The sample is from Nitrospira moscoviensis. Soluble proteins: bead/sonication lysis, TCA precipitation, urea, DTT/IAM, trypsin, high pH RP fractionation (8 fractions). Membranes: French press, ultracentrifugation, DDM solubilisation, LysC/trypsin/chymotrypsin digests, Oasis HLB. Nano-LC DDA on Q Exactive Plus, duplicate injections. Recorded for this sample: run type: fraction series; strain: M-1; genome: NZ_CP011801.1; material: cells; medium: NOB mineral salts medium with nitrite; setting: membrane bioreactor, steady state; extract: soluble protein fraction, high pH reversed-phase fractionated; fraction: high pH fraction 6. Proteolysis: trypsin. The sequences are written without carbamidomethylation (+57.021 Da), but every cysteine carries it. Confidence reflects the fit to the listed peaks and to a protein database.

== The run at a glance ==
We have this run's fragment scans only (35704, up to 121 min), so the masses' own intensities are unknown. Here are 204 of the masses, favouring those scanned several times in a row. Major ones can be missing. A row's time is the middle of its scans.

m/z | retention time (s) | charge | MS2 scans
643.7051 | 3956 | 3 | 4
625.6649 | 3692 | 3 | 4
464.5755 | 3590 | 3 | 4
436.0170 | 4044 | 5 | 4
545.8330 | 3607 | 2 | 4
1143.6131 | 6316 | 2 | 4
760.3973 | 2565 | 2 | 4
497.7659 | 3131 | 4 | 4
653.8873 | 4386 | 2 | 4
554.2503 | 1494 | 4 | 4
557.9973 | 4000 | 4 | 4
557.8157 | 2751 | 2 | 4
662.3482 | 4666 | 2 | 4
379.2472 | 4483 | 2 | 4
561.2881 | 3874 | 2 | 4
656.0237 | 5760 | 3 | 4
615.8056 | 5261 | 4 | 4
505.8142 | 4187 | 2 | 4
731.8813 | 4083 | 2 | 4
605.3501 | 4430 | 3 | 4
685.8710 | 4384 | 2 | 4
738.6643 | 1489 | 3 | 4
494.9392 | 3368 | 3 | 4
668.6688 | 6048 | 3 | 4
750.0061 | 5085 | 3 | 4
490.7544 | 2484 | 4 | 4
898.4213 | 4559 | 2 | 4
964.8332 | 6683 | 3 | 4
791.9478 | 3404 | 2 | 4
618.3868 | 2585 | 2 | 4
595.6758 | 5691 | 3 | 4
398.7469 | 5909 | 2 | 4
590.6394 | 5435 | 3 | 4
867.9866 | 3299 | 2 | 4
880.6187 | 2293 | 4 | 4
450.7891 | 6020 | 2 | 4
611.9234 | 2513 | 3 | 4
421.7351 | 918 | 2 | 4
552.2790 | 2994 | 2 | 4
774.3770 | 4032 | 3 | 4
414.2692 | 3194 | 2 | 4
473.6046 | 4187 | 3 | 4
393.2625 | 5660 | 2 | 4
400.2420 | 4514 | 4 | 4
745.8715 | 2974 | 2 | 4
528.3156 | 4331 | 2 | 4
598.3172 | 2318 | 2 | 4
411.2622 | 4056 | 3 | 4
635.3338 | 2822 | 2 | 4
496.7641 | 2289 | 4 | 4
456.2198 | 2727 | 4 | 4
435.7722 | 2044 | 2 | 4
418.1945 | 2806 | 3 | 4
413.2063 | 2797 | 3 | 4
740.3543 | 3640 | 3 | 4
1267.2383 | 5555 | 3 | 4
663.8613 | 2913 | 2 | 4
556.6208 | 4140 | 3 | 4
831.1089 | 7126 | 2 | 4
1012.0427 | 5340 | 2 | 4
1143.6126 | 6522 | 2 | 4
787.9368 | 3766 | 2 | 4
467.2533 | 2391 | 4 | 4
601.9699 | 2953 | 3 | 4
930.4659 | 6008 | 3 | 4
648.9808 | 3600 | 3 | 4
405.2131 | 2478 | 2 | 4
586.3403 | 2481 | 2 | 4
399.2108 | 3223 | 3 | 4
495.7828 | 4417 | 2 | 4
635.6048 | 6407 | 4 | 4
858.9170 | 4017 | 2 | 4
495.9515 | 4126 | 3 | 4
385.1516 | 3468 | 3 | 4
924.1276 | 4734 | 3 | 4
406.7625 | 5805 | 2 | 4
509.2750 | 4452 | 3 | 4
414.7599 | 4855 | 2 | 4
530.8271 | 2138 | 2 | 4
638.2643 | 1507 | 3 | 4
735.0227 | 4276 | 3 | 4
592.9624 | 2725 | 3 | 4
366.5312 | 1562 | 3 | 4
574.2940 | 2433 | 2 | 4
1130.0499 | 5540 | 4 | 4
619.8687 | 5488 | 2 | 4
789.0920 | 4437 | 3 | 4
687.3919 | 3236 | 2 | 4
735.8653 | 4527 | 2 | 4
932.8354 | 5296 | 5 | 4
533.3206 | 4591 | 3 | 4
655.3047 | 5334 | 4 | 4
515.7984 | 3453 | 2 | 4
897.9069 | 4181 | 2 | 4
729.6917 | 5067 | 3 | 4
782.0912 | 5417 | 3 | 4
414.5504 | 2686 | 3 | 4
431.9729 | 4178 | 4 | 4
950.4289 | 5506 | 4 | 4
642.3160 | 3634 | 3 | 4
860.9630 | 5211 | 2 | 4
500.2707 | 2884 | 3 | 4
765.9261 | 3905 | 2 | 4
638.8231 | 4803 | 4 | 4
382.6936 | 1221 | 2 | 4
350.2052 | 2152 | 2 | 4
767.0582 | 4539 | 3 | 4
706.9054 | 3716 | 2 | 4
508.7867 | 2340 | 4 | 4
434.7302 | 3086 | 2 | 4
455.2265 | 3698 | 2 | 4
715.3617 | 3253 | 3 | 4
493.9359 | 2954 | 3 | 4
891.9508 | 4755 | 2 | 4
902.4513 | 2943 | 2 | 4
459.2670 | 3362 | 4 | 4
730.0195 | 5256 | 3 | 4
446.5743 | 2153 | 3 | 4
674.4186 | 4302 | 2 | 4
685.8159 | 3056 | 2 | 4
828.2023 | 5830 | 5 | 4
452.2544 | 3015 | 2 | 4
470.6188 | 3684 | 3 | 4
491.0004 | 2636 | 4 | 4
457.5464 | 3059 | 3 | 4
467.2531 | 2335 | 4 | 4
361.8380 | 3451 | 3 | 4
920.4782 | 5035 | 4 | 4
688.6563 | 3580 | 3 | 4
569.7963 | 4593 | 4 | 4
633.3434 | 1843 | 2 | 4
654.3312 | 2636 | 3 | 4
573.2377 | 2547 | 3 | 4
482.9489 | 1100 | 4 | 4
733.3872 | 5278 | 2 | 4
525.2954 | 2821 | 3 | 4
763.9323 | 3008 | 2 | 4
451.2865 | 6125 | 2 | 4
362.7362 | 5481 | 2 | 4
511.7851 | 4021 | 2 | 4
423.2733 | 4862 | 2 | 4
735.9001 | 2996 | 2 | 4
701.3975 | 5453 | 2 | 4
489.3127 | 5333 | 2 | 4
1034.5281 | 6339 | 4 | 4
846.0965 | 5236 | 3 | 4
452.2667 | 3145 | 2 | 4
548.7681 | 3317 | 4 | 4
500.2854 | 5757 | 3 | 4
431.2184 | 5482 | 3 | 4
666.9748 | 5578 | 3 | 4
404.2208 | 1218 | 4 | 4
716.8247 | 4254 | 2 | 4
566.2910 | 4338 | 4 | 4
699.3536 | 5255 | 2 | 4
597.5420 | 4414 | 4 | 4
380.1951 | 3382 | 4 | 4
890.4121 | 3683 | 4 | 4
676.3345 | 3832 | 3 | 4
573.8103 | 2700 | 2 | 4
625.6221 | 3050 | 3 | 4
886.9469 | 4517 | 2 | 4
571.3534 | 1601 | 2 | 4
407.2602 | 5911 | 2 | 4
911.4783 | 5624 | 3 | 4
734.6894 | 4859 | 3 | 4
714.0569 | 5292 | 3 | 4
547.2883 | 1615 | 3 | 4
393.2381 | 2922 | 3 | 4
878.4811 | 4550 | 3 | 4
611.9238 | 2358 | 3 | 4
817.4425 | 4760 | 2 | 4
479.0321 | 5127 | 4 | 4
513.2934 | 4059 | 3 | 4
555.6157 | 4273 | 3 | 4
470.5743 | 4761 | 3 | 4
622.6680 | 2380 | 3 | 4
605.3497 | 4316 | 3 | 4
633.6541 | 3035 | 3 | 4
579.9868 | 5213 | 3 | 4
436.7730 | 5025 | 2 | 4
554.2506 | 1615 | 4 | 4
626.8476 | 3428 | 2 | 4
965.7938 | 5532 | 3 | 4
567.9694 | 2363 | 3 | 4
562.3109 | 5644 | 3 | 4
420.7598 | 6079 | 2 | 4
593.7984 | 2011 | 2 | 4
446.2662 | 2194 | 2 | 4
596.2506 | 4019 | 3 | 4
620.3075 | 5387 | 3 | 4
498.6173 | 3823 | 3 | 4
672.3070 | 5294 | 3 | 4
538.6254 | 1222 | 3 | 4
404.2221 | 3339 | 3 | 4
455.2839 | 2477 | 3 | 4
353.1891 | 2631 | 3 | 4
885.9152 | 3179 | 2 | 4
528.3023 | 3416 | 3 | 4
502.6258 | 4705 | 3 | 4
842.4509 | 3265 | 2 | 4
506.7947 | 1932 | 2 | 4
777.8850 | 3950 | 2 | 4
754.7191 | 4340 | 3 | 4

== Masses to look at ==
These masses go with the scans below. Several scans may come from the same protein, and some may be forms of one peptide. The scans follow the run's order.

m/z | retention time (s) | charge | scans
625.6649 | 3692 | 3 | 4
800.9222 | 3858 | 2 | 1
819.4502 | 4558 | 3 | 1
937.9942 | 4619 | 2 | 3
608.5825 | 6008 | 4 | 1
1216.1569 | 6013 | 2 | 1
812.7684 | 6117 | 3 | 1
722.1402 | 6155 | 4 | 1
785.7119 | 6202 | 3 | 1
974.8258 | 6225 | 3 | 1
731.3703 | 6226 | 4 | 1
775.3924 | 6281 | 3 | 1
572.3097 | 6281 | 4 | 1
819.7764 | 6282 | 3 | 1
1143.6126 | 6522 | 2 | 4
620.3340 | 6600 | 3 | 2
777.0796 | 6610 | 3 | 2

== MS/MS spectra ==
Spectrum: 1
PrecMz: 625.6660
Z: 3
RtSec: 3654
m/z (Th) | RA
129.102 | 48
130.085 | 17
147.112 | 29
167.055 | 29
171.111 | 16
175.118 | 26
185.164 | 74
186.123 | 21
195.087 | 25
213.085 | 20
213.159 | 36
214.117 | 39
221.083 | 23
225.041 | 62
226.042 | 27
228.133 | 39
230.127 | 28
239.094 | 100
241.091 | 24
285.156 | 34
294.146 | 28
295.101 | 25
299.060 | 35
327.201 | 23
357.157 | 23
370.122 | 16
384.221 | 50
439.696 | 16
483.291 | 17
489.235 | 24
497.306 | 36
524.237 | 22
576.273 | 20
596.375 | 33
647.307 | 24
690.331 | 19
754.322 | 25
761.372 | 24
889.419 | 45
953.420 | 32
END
ID: IVGGVAVINVGAATETEM(ox)K (confidence 99%)
Source protein: Chaperonin GroEL (groEL, A0A0K2G9S5)
Fragment matches: 129.102: y1-H2O; 130.085: y1-NH3; 147.112: y1; 185.164: a2; 213.159: b2; 214.117: int VGG; 228.133: int GVA; 285.156: int GGVA; 294.146: y2; 327.201: b4; 384.221: int INVG; 439.696: y8-H2O^2; 497.306: b6; 524.237: y4; 596.375: b7; 690.331: y6-CH4SO; 754.322: y6; 889.419: y9-CH4SO; 953.420: y9

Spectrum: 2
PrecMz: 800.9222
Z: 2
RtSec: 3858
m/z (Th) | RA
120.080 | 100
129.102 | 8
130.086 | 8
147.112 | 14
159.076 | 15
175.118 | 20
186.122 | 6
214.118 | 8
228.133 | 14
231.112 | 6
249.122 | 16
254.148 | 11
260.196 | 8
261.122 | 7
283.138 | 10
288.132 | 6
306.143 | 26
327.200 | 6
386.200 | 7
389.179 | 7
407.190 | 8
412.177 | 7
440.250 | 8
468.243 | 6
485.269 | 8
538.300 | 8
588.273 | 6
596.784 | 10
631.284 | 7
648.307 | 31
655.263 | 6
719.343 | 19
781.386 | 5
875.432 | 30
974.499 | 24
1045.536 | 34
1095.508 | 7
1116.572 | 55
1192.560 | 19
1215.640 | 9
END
ID: GTLNVAAVK(fo)APGFGDR (confidence 90%)
Source protein: Chaperonin GroEL (groEL, A0A0K2G9S5)
Fragment matches: 120.080: immonium F; 159.076: b2; 175.118: y1; 186.122: int NV-CO; 214.118: int NV; 228.133: int LN; 254.148: b3-H2O; 327.200: int LNV; 386.200: b4; 468.243: b5-NH3; 485.269: b5; 538.300: b6-H2O; 631.284: y6-NH3; 648.307: y6; 719.343: y7; 875.432: y8; 974.499: y9; 1045.536: y10; 1116.572: y11; 1215.640: y12

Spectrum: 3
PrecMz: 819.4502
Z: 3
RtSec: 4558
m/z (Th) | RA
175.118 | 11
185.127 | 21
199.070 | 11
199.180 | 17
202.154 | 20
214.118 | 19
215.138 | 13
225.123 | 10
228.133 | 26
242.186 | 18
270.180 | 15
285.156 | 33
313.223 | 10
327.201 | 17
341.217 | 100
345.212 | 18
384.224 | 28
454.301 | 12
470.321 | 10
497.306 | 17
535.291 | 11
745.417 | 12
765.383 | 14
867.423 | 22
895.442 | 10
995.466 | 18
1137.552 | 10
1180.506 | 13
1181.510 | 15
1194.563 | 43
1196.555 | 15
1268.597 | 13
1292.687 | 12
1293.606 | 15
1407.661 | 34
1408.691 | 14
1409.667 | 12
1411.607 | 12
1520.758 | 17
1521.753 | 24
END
ID: LAK(fo)IVGGVAVINVGAATETEMKEK (confidence 40%)
Source protein: Chaperonin GroEL (groEL, A0A0K2G9S5), if the peptide is right
Fragment matches: 185.127: b2; 214.118: int VGG; 228.133: int GVA; 270.180: int IVG; 285.156: int GGVA; 313.223: a3; 327.201: int VIN; 341.217: b3; 384.224: int INVG; 454.301: b4; 535.291: y4; 765.383: y6; 995.466: y8; 1137.552: y10; 1194.563: y11; 1407.661: y13; 1520.758: y14; 1521.753: y14 isotope

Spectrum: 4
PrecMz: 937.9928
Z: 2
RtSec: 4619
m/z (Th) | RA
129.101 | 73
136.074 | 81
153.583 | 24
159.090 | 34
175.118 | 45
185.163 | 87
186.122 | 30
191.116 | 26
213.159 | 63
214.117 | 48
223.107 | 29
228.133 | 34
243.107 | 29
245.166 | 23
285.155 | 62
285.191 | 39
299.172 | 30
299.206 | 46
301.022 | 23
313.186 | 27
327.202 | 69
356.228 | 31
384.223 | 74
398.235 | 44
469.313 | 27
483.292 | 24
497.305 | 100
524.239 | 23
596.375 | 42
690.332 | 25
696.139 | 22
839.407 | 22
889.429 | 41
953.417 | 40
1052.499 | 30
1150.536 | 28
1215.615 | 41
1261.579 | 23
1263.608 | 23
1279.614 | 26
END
Same neutral mass as scan 1, at another charge, but 16 min later. The peaks in common include scan 1's b2, b4, b6, b7, y4 and y9.
ID: IVGGVAVINVGAATETEM(ox)K (confidence 90%)
Source protein: Chaperonin GroEL (groEL, A0A0K2G9S5)
Fragment matches: 129.101: y1-H2O; 185.163: a2; 213.159: b2; 214.117: int VGG; 228.133: int GVA; 285.155: int GGVA; 299.172: int VGAA; 299.206: a4; 313.186: int VGGV; 327.202: b4; 384.223: int INVG; 398.235: int AVIN; 469.313: a6; 497.305: b6; 524.239: y4; 596.375: b7; 690.332: y6-CH4SO; 889.429: y9-CH4SO; 953.417: y9; 1052.499: y10; 1215.615: y12-CH4SO; 1279.614: y12

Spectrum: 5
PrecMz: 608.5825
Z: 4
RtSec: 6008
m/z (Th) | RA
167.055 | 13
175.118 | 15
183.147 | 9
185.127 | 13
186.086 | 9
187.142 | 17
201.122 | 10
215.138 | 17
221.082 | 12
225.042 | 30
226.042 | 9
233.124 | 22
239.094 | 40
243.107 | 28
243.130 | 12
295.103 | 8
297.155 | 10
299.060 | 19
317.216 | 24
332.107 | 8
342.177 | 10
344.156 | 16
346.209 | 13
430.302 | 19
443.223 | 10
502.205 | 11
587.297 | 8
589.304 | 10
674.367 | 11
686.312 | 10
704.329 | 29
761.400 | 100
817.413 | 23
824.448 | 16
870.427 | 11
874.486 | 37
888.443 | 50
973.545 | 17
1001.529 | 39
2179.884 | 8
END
ID: KAM(ox)LEDIAILTGGQVISEDLGIK as its M+1 isotope (confidence 99%)
Source protein: Chaperonin GroEL (groEL, A0A0K2G9S5)
Fragment matches: 185.127: int IA; 186.086: int GQ; 187.142: int LT-CO; 201.122: int IS; 215.138: int LT; 243.107: int GGQ; 243.130: int LE; 317.216: y3; 332.107: int SED; 342.177: int GGQV; 344.156: b6-NH3^2; 430.302: y4; 443.223: b4-NH3; 589.304: b5; 674.367: y6; 686.312: b6-H2O; 704.329: b6; 761.400: y7; 817.413: b7; 824.448: b8-CH4SO; 870.427: b8-H2O; 874.486: y8; 888.443: b8; 973.545: y9; 1001.529: b9

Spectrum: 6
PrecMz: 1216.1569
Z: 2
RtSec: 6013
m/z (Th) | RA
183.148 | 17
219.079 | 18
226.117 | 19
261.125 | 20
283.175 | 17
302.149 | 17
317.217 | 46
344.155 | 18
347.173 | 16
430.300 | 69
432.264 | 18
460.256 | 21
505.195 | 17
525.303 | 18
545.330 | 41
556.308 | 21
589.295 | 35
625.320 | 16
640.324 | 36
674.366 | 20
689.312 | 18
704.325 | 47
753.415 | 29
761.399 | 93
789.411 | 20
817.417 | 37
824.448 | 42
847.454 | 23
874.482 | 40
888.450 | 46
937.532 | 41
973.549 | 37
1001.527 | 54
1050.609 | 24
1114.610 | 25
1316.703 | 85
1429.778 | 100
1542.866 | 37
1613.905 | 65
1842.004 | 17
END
ID: KAM(ox)LEDIAILTGGQVISEDLGIK as its M+1 isotope (confidence 99%)
Source protein: Chaperonin GroEL (groEL, A0A0K2G9S5)
Fragment matches: 219.079: int AM(ox); 261.125: int M(ox)L; 283.175: b3-CH4SO; 317.217: y3; 344.155: int TGGQ; 347.173: b3; 430.300: y4; 432.264: a4; 460.256: b4; 505.195: int M(ox)LED; 525.303: b5-CH4SO; 545.330: y5; 589.295: b5; 640.324: b6-CH4SO; 674.366: y6; 704.325: b6; 753.415: b7-CH4SO; 761.399: y7; 789.411: a7; 817.417: b7; 824.448: b8-CH4SO; 874.482: y8; 888.450: b8; 937.532: b9-CH4SO; 973.549: y9; 1001.527: b9; 1050.609: b10-CH4SO; 1114.610: b10; 1316.703: y13; 1429.778: y14; 1542.866: y15; 1613.905: y16; 1842.004: y18

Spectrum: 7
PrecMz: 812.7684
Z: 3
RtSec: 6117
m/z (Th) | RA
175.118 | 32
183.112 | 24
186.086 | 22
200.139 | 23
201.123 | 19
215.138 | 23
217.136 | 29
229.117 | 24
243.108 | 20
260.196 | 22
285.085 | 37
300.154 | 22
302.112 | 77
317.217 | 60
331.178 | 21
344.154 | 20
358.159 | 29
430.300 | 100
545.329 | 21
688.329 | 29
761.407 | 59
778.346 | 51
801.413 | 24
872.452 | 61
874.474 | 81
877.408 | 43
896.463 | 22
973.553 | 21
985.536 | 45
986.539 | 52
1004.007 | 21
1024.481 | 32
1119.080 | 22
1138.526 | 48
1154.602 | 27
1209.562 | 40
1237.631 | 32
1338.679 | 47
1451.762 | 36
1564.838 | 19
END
ID: no reliable match

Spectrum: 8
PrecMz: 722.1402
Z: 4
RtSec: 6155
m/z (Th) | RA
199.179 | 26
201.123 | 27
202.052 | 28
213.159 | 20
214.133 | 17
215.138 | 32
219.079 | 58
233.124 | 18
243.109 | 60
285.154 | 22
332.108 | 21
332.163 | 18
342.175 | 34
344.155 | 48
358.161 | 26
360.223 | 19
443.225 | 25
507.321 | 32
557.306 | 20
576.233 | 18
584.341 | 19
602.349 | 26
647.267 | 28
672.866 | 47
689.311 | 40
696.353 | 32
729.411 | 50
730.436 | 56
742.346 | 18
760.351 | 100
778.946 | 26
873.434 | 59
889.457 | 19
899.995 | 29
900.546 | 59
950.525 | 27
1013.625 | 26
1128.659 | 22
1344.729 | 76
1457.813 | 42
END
ID: AM(ox)LEDIAILTGGQVISEDLGIKLENVK (confidence 99%)
Source protein: Chaperonin GroEL (groEL, A0A0K2G9S5)
Fragment matches: 201.123: int IS; 213.159: int VI; 215.138: int LT; 219.079: b2; 243.109: int GGQ; 285.154: int GQV; 332.108: int SED; 332.163: b3; 342.175: int GGQV; 344.155: int TGGQ; 358.161: int LED; 360.223: y3; 507.321: y9^2; 576.233: b5; 584.341: y5-H2O; 602.349: y5; 672.866: y12^2; 689.311: b6; 696.353: b7-CH4SO; 729.411: y13^2; 730.436: y6; 742.346: b7-H2O; 760.351: b7; 778.946: y14^2; 873.434: b8; 899.995: y17^2; 900.546: y8; 950.525: y18^2; 1013.625: y9; 1128.659: y10; 1344.729: y12; 1457.813: y13

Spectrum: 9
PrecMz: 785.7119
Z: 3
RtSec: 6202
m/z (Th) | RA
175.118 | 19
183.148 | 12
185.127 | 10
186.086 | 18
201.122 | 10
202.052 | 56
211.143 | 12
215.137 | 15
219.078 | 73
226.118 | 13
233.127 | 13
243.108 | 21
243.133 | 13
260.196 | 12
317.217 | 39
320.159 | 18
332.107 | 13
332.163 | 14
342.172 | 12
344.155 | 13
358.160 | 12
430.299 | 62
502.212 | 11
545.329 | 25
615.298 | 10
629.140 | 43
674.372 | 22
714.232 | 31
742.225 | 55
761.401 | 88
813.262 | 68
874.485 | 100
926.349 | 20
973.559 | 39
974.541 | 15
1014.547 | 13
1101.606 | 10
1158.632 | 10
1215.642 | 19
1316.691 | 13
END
ID: AM(ox)LEDIAILTGGQVISEDLGIK plus an iron(III) ion in place of three protons (+52.911 Da), site not determined (confidence 90%)
Source protein: Chaperonin GroEL (groEL, A0A0K2G9S5)
Fragment matches: 185.127: int IA; 186.086: int GQ; 201.122: int IS; 215.137: int LT; 219.078: b2; 243.108: int GGQ; 260.196: y2; 317.217: y3; 332.107: int SED; 332.163: b3; 344.155: int TGGQ; 358.160: int EDL; 430.299: y4; 545.329: y5; 629.140: b5; 674.372: y6; 714.232: a6; 742.225: b6; 761.401: y7; 813.262: b7; 874.485: y8; 926.349: b8; 973.559: y9; 1101.606: y10; 1158.632: y11; 1215.642: y12; 1316.691: y13

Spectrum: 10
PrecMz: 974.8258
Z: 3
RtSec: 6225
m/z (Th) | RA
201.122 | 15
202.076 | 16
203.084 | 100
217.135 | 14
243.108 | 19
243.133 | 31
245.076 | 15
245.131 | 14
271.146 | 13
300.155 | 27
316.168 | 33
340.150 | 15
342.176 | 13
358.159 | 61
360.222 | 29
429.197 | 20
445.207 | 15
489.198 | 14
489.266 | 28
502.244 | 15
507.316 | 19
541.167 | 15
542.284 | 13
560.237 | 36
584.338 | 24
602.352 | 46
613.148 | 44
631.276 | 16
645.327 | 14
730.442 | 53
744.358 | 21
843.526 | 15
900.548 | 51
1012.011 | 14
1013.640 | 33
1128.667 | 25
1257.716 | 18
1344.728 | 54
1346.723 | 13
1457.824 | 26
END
Against scan 8, this peptide measures about 36.92 Da heavier. Shared peaks include scan 8's y5, y6, y8, y9, y9^2, y10, y12 and y13. Moved by the same mass: scan 8's b5 to 613.148.
ID: AMLEDIAILTGGQVISEDLGIKLENVK, carrying an iron(III) ion in place of three protons (+52.911 Da) at an undetermined site (confidence 90%)
Source protein: Chaperonin GroEL (groEL, A0A0K2G9S5)
Fragment matches: 201.122: int IS; 203.084: b2; 217.135: int ML-CO; 243.108: int GGQ; 243.133: int LE; 245.076: int ED; 245.131: int ML; 316.168: b3; 340.150: int EDL-H2O; 342.176: int GGQV; 358.159: int EDL; 360.222: y3; 445.207: b4; 489.266: y4; 507.316: y9^2; 584.338: y5-H2O; 602.352: y5; 613.148: b5; 730.442: y6; 843.526: y7; 900.548: y8; 1013.640: y9; 1128.667: y10; 1257.716: y11; 1344.728: y12; 1457.824: y13

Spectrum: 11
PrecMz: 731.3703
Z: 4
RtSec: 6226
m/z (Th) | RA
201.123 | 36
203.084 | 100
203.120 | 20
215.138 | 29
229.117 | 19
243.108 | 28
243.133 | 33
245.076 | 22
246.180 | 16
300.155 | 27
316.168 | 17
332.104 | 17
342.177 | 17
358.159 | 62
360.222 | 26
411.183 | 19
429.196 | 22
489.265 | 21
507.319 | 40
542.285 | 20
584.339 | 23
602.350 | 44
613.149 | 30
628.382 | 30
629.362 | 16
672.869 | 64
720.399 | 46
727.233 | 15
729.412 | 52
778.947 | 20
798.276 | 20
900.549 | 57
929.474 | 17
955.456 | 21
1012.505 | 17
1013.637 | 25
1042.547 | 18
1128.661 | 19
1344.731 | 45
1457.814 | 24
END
The same neutral mass as scan 10, at another charge and at about the same time. A modification may sit on another residue here, which would move the fragments between the two sites. The peaks in common include that scan's y4, y5, y8, y9, y9^2, y10, y12 and y13.
ID: AMLEDIAILTGGQVISEDLGIKLENVK with an iron(III) ion in place of three protons (+52.911 Da) (unlocalised) (confidence 90%)
Source protein: Chaperonin GroEL (groEL, A0A0K2G9S5)
Fragment matches: 201.123: int IS; 203.084: b2; 215.138: int LT; 229.117: int DI; 243.108: int GGQ; 243.133: int LE; 245.076: int ED; 246.180: y2; 300.155: int DIA; 316.168: b3; 342.177: int GGQV; 358.159: int EDL; 360.222: y3; 489.265: y4; 507.319: y9^2; 584.339: y5-H2O; 602.350: y5; 613.149: b5; 672.869: y12^2; 720.399: y13-H2O^2; 729.412: y13^2; 778.947: y14^2; 900.549: y8; 1013.637: y9; 1128.661: y10; 1344.731: y12; 1457.814: y13

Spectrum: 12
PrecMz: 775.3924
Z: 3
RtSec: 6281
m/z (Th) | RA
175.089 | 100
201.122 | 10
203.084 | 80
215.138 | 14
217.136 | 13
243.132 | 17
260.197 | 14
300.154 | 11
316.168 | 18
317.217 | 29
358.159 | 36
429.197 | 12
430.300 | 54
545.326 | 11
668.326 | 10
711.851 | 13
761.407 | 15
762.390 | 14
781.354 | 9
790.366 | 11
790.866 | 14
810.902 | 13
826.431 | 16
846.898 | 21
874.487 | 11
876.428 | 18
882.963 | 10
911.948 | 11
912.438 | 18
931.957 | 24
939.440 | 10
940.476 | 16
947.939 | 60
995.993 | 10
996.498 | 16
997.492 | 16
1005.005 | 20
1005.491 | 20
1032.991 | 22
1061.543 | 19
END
ID: AMLEDIAILTGGQVISEDLGIK with a calcium ion in place of two protons (+37.947 Da); the site is not settled (confidence 40%)
Source protein: Chaperonin GroEL (groEL, A0A0K2G9S5), if the peptide is right
Fragment matches: 175.089: a2; 201.122: int IS; 203.084: b2; 215.138: int LT; 243.132: int LE; 260.197: y2; 300.154: int DIA; 316.168: b3; 317.217: y3; 358.159: int LED; 429.197: int EDIA; 430.300: y4; 545.326: y5; 826.431: y16^2; 882.963: y17^2; 912.438: y8; 940.476: y18^2; 995.993: y19-H2O^2; 996.498: y19-NH3^2; 1005.005: y19^2; 1061.543: y20^2

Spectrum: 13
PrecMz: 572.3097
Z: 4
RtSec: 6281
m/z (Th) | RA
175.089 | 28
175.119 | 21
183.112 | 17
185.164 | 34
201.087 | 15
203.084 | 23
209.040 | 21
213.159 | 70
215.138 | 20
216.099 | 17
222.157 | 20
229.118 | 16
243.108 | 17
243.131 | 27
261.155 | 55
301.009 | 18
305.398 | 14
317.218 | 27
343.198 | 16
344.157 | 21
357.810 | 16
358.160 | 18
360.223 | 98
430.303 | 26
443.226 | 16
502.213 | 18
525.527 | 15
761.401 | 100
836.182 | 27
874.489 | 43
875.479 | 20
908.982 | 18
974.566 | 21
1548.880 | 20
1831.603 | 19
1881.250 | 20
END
Relative to scan 9, the neutral mass is about 68.90 Da lighter. The peaks in common include scan 9's y3, y4, y7 and y8.
ID: AMLEDIAILTGGQVISEDLGIK (confidence 60%)
Source protein: Chaperonin GroEL (groEL, A0A0K2G9S5), if the peptide is right
Fragment matches: 175.089: a2; 203.084: b2; 216.099: int TGG; 243.108: int GGQ; 317.218: y3; 344.157: int TGGQ; 358.160: int LED; 430.303: y4; 761.401: y7; 874.489: y8

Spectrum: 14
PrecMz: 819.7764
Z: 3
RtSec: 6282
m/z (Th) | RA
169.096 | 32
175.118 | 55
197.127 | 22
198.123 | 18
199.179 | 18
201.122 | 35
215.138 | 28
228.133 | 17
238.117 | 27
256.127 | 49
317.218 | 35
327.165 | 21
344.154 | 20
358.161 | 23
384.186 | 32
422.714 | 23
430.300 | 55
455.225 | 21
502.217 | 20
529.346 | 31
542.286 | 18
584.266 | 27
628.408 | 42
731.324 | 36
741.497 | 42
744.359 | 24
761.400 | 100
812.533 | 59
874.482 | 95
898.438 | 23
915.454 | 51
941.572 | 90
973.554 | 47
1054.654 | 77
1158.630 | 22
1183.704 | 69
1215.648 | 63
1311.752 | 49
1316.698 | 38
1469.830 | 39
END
ID: (carb)-KAMLEDIAILTGGQVISEDLGIK (confidence 35%)
Source protein: Chaperonin GroEL (groEL, A0A0K2G9S5), if the peptide is right
Fragment matches: 317.218: y3; 344.154: int TGGQ; 358.161: int LED; 422.714: b7^2; 430.300: y4; 761.400: y7; 874.482: y8; 915.454: b8; 973.554: y9; 1158.630: y11; 1215.648: y12; 1316.698: y13

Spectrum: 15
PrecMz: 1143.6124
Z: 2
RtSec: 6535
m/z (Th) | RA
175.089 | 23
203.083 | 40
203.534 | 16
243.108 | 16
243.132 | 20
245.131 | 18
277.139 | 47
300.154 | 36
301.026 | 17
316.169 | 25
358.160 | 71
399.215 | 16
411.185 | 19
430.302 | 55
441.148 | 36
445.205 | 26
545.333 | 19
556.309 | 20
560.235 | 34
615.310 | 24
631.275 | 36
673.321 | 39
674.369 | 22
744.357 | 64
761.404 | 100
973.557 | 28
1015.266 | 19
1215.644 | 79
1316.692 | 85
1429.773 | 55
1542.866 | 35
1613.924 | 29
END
Against scan 9, the neutral mass is about 68.90 Da lighter. The peaks in common include scan 9's y4, y5, y6, y7, y9, y12 and y13. Moved by the same mass: scan 9's b5 to 560.235, b6 to 673.321, b7 to 744.357.
ID: AMLEDIAILTGGQVISEDLGIK (confidence 99%)
Source protein: Chaperonin GroEL (groEL, A0A0K2G9S5)
Fragment matches: 175.089: a2; 203.083: b2; 243.108: int GGQ; 243.132: int LE; 245.131: int ML; 300.154: int DIA; 316.169: b3; 358.160: int LED; 430.302: y4; 445.205: b4; 545.333: y5; 560.235: b5; 673.321: b6; 674.369: y6; 744.357: b7; 761.404: y7; 973.557: y9; 1215.644: y12; 1316.692: y13; 1429.773: y14; 1542.866: y15; 1613.924: y16

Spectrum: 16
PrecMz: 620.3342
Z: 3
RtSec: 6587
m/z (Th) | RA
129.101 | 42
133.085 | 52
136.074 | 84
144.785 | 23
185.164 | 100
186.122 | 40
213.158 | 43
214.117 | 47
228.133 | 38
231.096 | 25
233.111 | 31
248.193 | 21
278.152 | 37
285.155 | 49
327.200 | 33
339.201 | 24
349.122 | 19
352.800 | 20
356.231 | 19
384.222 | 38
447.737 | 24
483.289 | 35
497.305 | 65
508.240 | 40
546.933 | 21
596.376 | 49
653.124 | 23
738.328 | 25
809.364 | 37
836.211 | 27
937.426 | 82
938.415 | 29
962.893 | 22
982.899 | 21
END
Against scan 4, the neutral mass is about 15.99 Da lighter. Recurring here: that scan's b2, b4, b6 and b7. Shifted by that mass: that scan's y4 to 508.240, y9 to 937.426.
ID: IVGGVAVINVGAATETEMK (confidence 99%)
Source protein: Chaperonin GroEL (groEL, A0A0K2G9S5)
Fragment matches: 129.101: y1-H2O; 185.164: a2; 213.158: b2; 214.117: int VGG; 228.133: int GVA; 278.152: y2; 285.155: int GGVA; 327.200: b4; 384.222: int INVG; 497.305: b6; 508.240: y4; 596.376: b7; 738.328: y6; 809.364: y7; 937.426: y9

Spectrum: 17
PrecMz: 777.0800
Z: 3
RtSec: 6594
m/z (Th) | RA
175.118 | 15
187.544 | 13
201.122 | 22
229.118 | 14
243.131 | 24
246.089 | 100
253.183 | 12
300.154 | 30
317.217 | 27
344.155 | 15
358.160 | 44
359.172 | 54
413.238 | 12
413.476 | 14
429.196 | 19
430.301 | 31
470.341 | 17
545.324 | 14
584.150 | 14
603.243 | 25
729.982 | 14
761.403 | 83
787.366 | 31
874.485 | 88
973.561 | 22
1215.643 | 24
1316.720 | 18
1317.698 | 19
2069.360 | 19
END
Compared with scan 15, the neutral mass is about 43.01 Da heavier. The peaks in common include scan 15's y4, y5, y7, y9, y12 and y13. Moved by the same mass: scan 15's b2 to 246.089, b3 to 359.172, b5 to 603.243, b7 to 787.366.
ID: (carb)-AMLEDIAILTGGQVISEDLGIK (confidence 85%)
Source protein: Chaperonin GroEL (groEL, A0A0K2G9S5)
Fragment matches: 201.122: int IS; 229.118: int DI; 243.131: int LE; 246.089: b2; 300.154: int DIA; 317.217: y3; 344.155: int TGGQ; 358.160: int LED; 359.172: b3; 413.238: int DIAI; 429.196: int EDIA; 430.301: y4; 545.324: y5; 603.243: b5; 761.403: y7; 787.366: b7; 874.485: y8; 973.561: y9; 1215.643: y12; 1316.720: y13

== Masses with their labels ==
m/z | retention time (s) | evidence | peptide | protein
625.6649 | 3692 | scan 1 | IVGGVAVINVGAATETEM(ox)K | groEL
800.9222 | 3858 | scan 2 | GTLNVAAVK(fo)APGFGDR | groEL
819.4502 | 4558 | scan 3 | LAK(fo)IVGGVAVINVGAATETEMKEK (only a guess) | groEL, if the peptide is right
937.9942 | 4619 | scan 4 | IVGGVAVINVGAATETEM(ox)K | groEL
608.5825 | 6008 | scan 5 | KAM(ox)LEDIAILTGGQVISEDLGIK as its M+1 isotope | groEL
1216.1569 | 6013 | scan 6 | KAM(ox)LEDIAILTGGQVISEDLGIK as its M+1 isotope | groEL
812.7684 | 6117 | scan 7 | unknown | -
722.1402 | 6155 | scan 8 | AM(ox)LEDIAILTGGQVISEDLGIKLENVK | groEL
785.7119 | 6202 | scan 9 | AM(ox)LEDIAILTGGQVISEDLGIK with an iron(III) ion in place of three protons (+52.911 Da) (unlocalised) | groEL
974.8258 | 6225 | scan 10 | AMLEDIAILTGGQVISEDLGIKLENVK with an iron(III) ion in place of three protons (+52.911 Da) (unlocalised) | groEL
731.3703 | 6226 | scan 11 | AMLEDIAILTGGQVISEDLGIKLENVK + an iron(III) ion in place of three protons (+52.911 Da) (site open) | groEL
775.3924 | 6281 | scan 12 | AMLEDIAILTGGQVISEDLGIK + a calcium ion in place of two protons (+37.947 Da) (site open) (only a guess) | groEL, if the peptide is right
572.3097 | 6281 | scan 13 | AMLEDIAILTGGQVISEDLGIK (uncertain) | groEL, if the peptide is right
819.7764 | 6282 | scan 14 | (carb)-KAMLEDIAILTGGQVISEDLGIK (only a guess) | groEL, if the peptide is right
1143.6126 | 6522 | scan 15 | AMLEDIAILTGGQVISEDLGIK | groEL
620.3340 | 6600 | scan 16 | IVGGVAVINVGAATETEMK | groEL
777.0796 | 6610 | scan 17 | (carb)-AMLEDIAILTGGQVISEDLGIK | groEL

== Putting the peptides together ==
- Scans 1, 2, 4, 5, 6, 8, 9, 10, 11, 15, 16 and 17: 5 peptides of Chaperonin GroEL (groEL, A0A0K2G9S5). These scans cover residues 268-283, 285-312 and 371-389 of its 545 residues. Scans 3, 12, 13 and 14 may belong here too.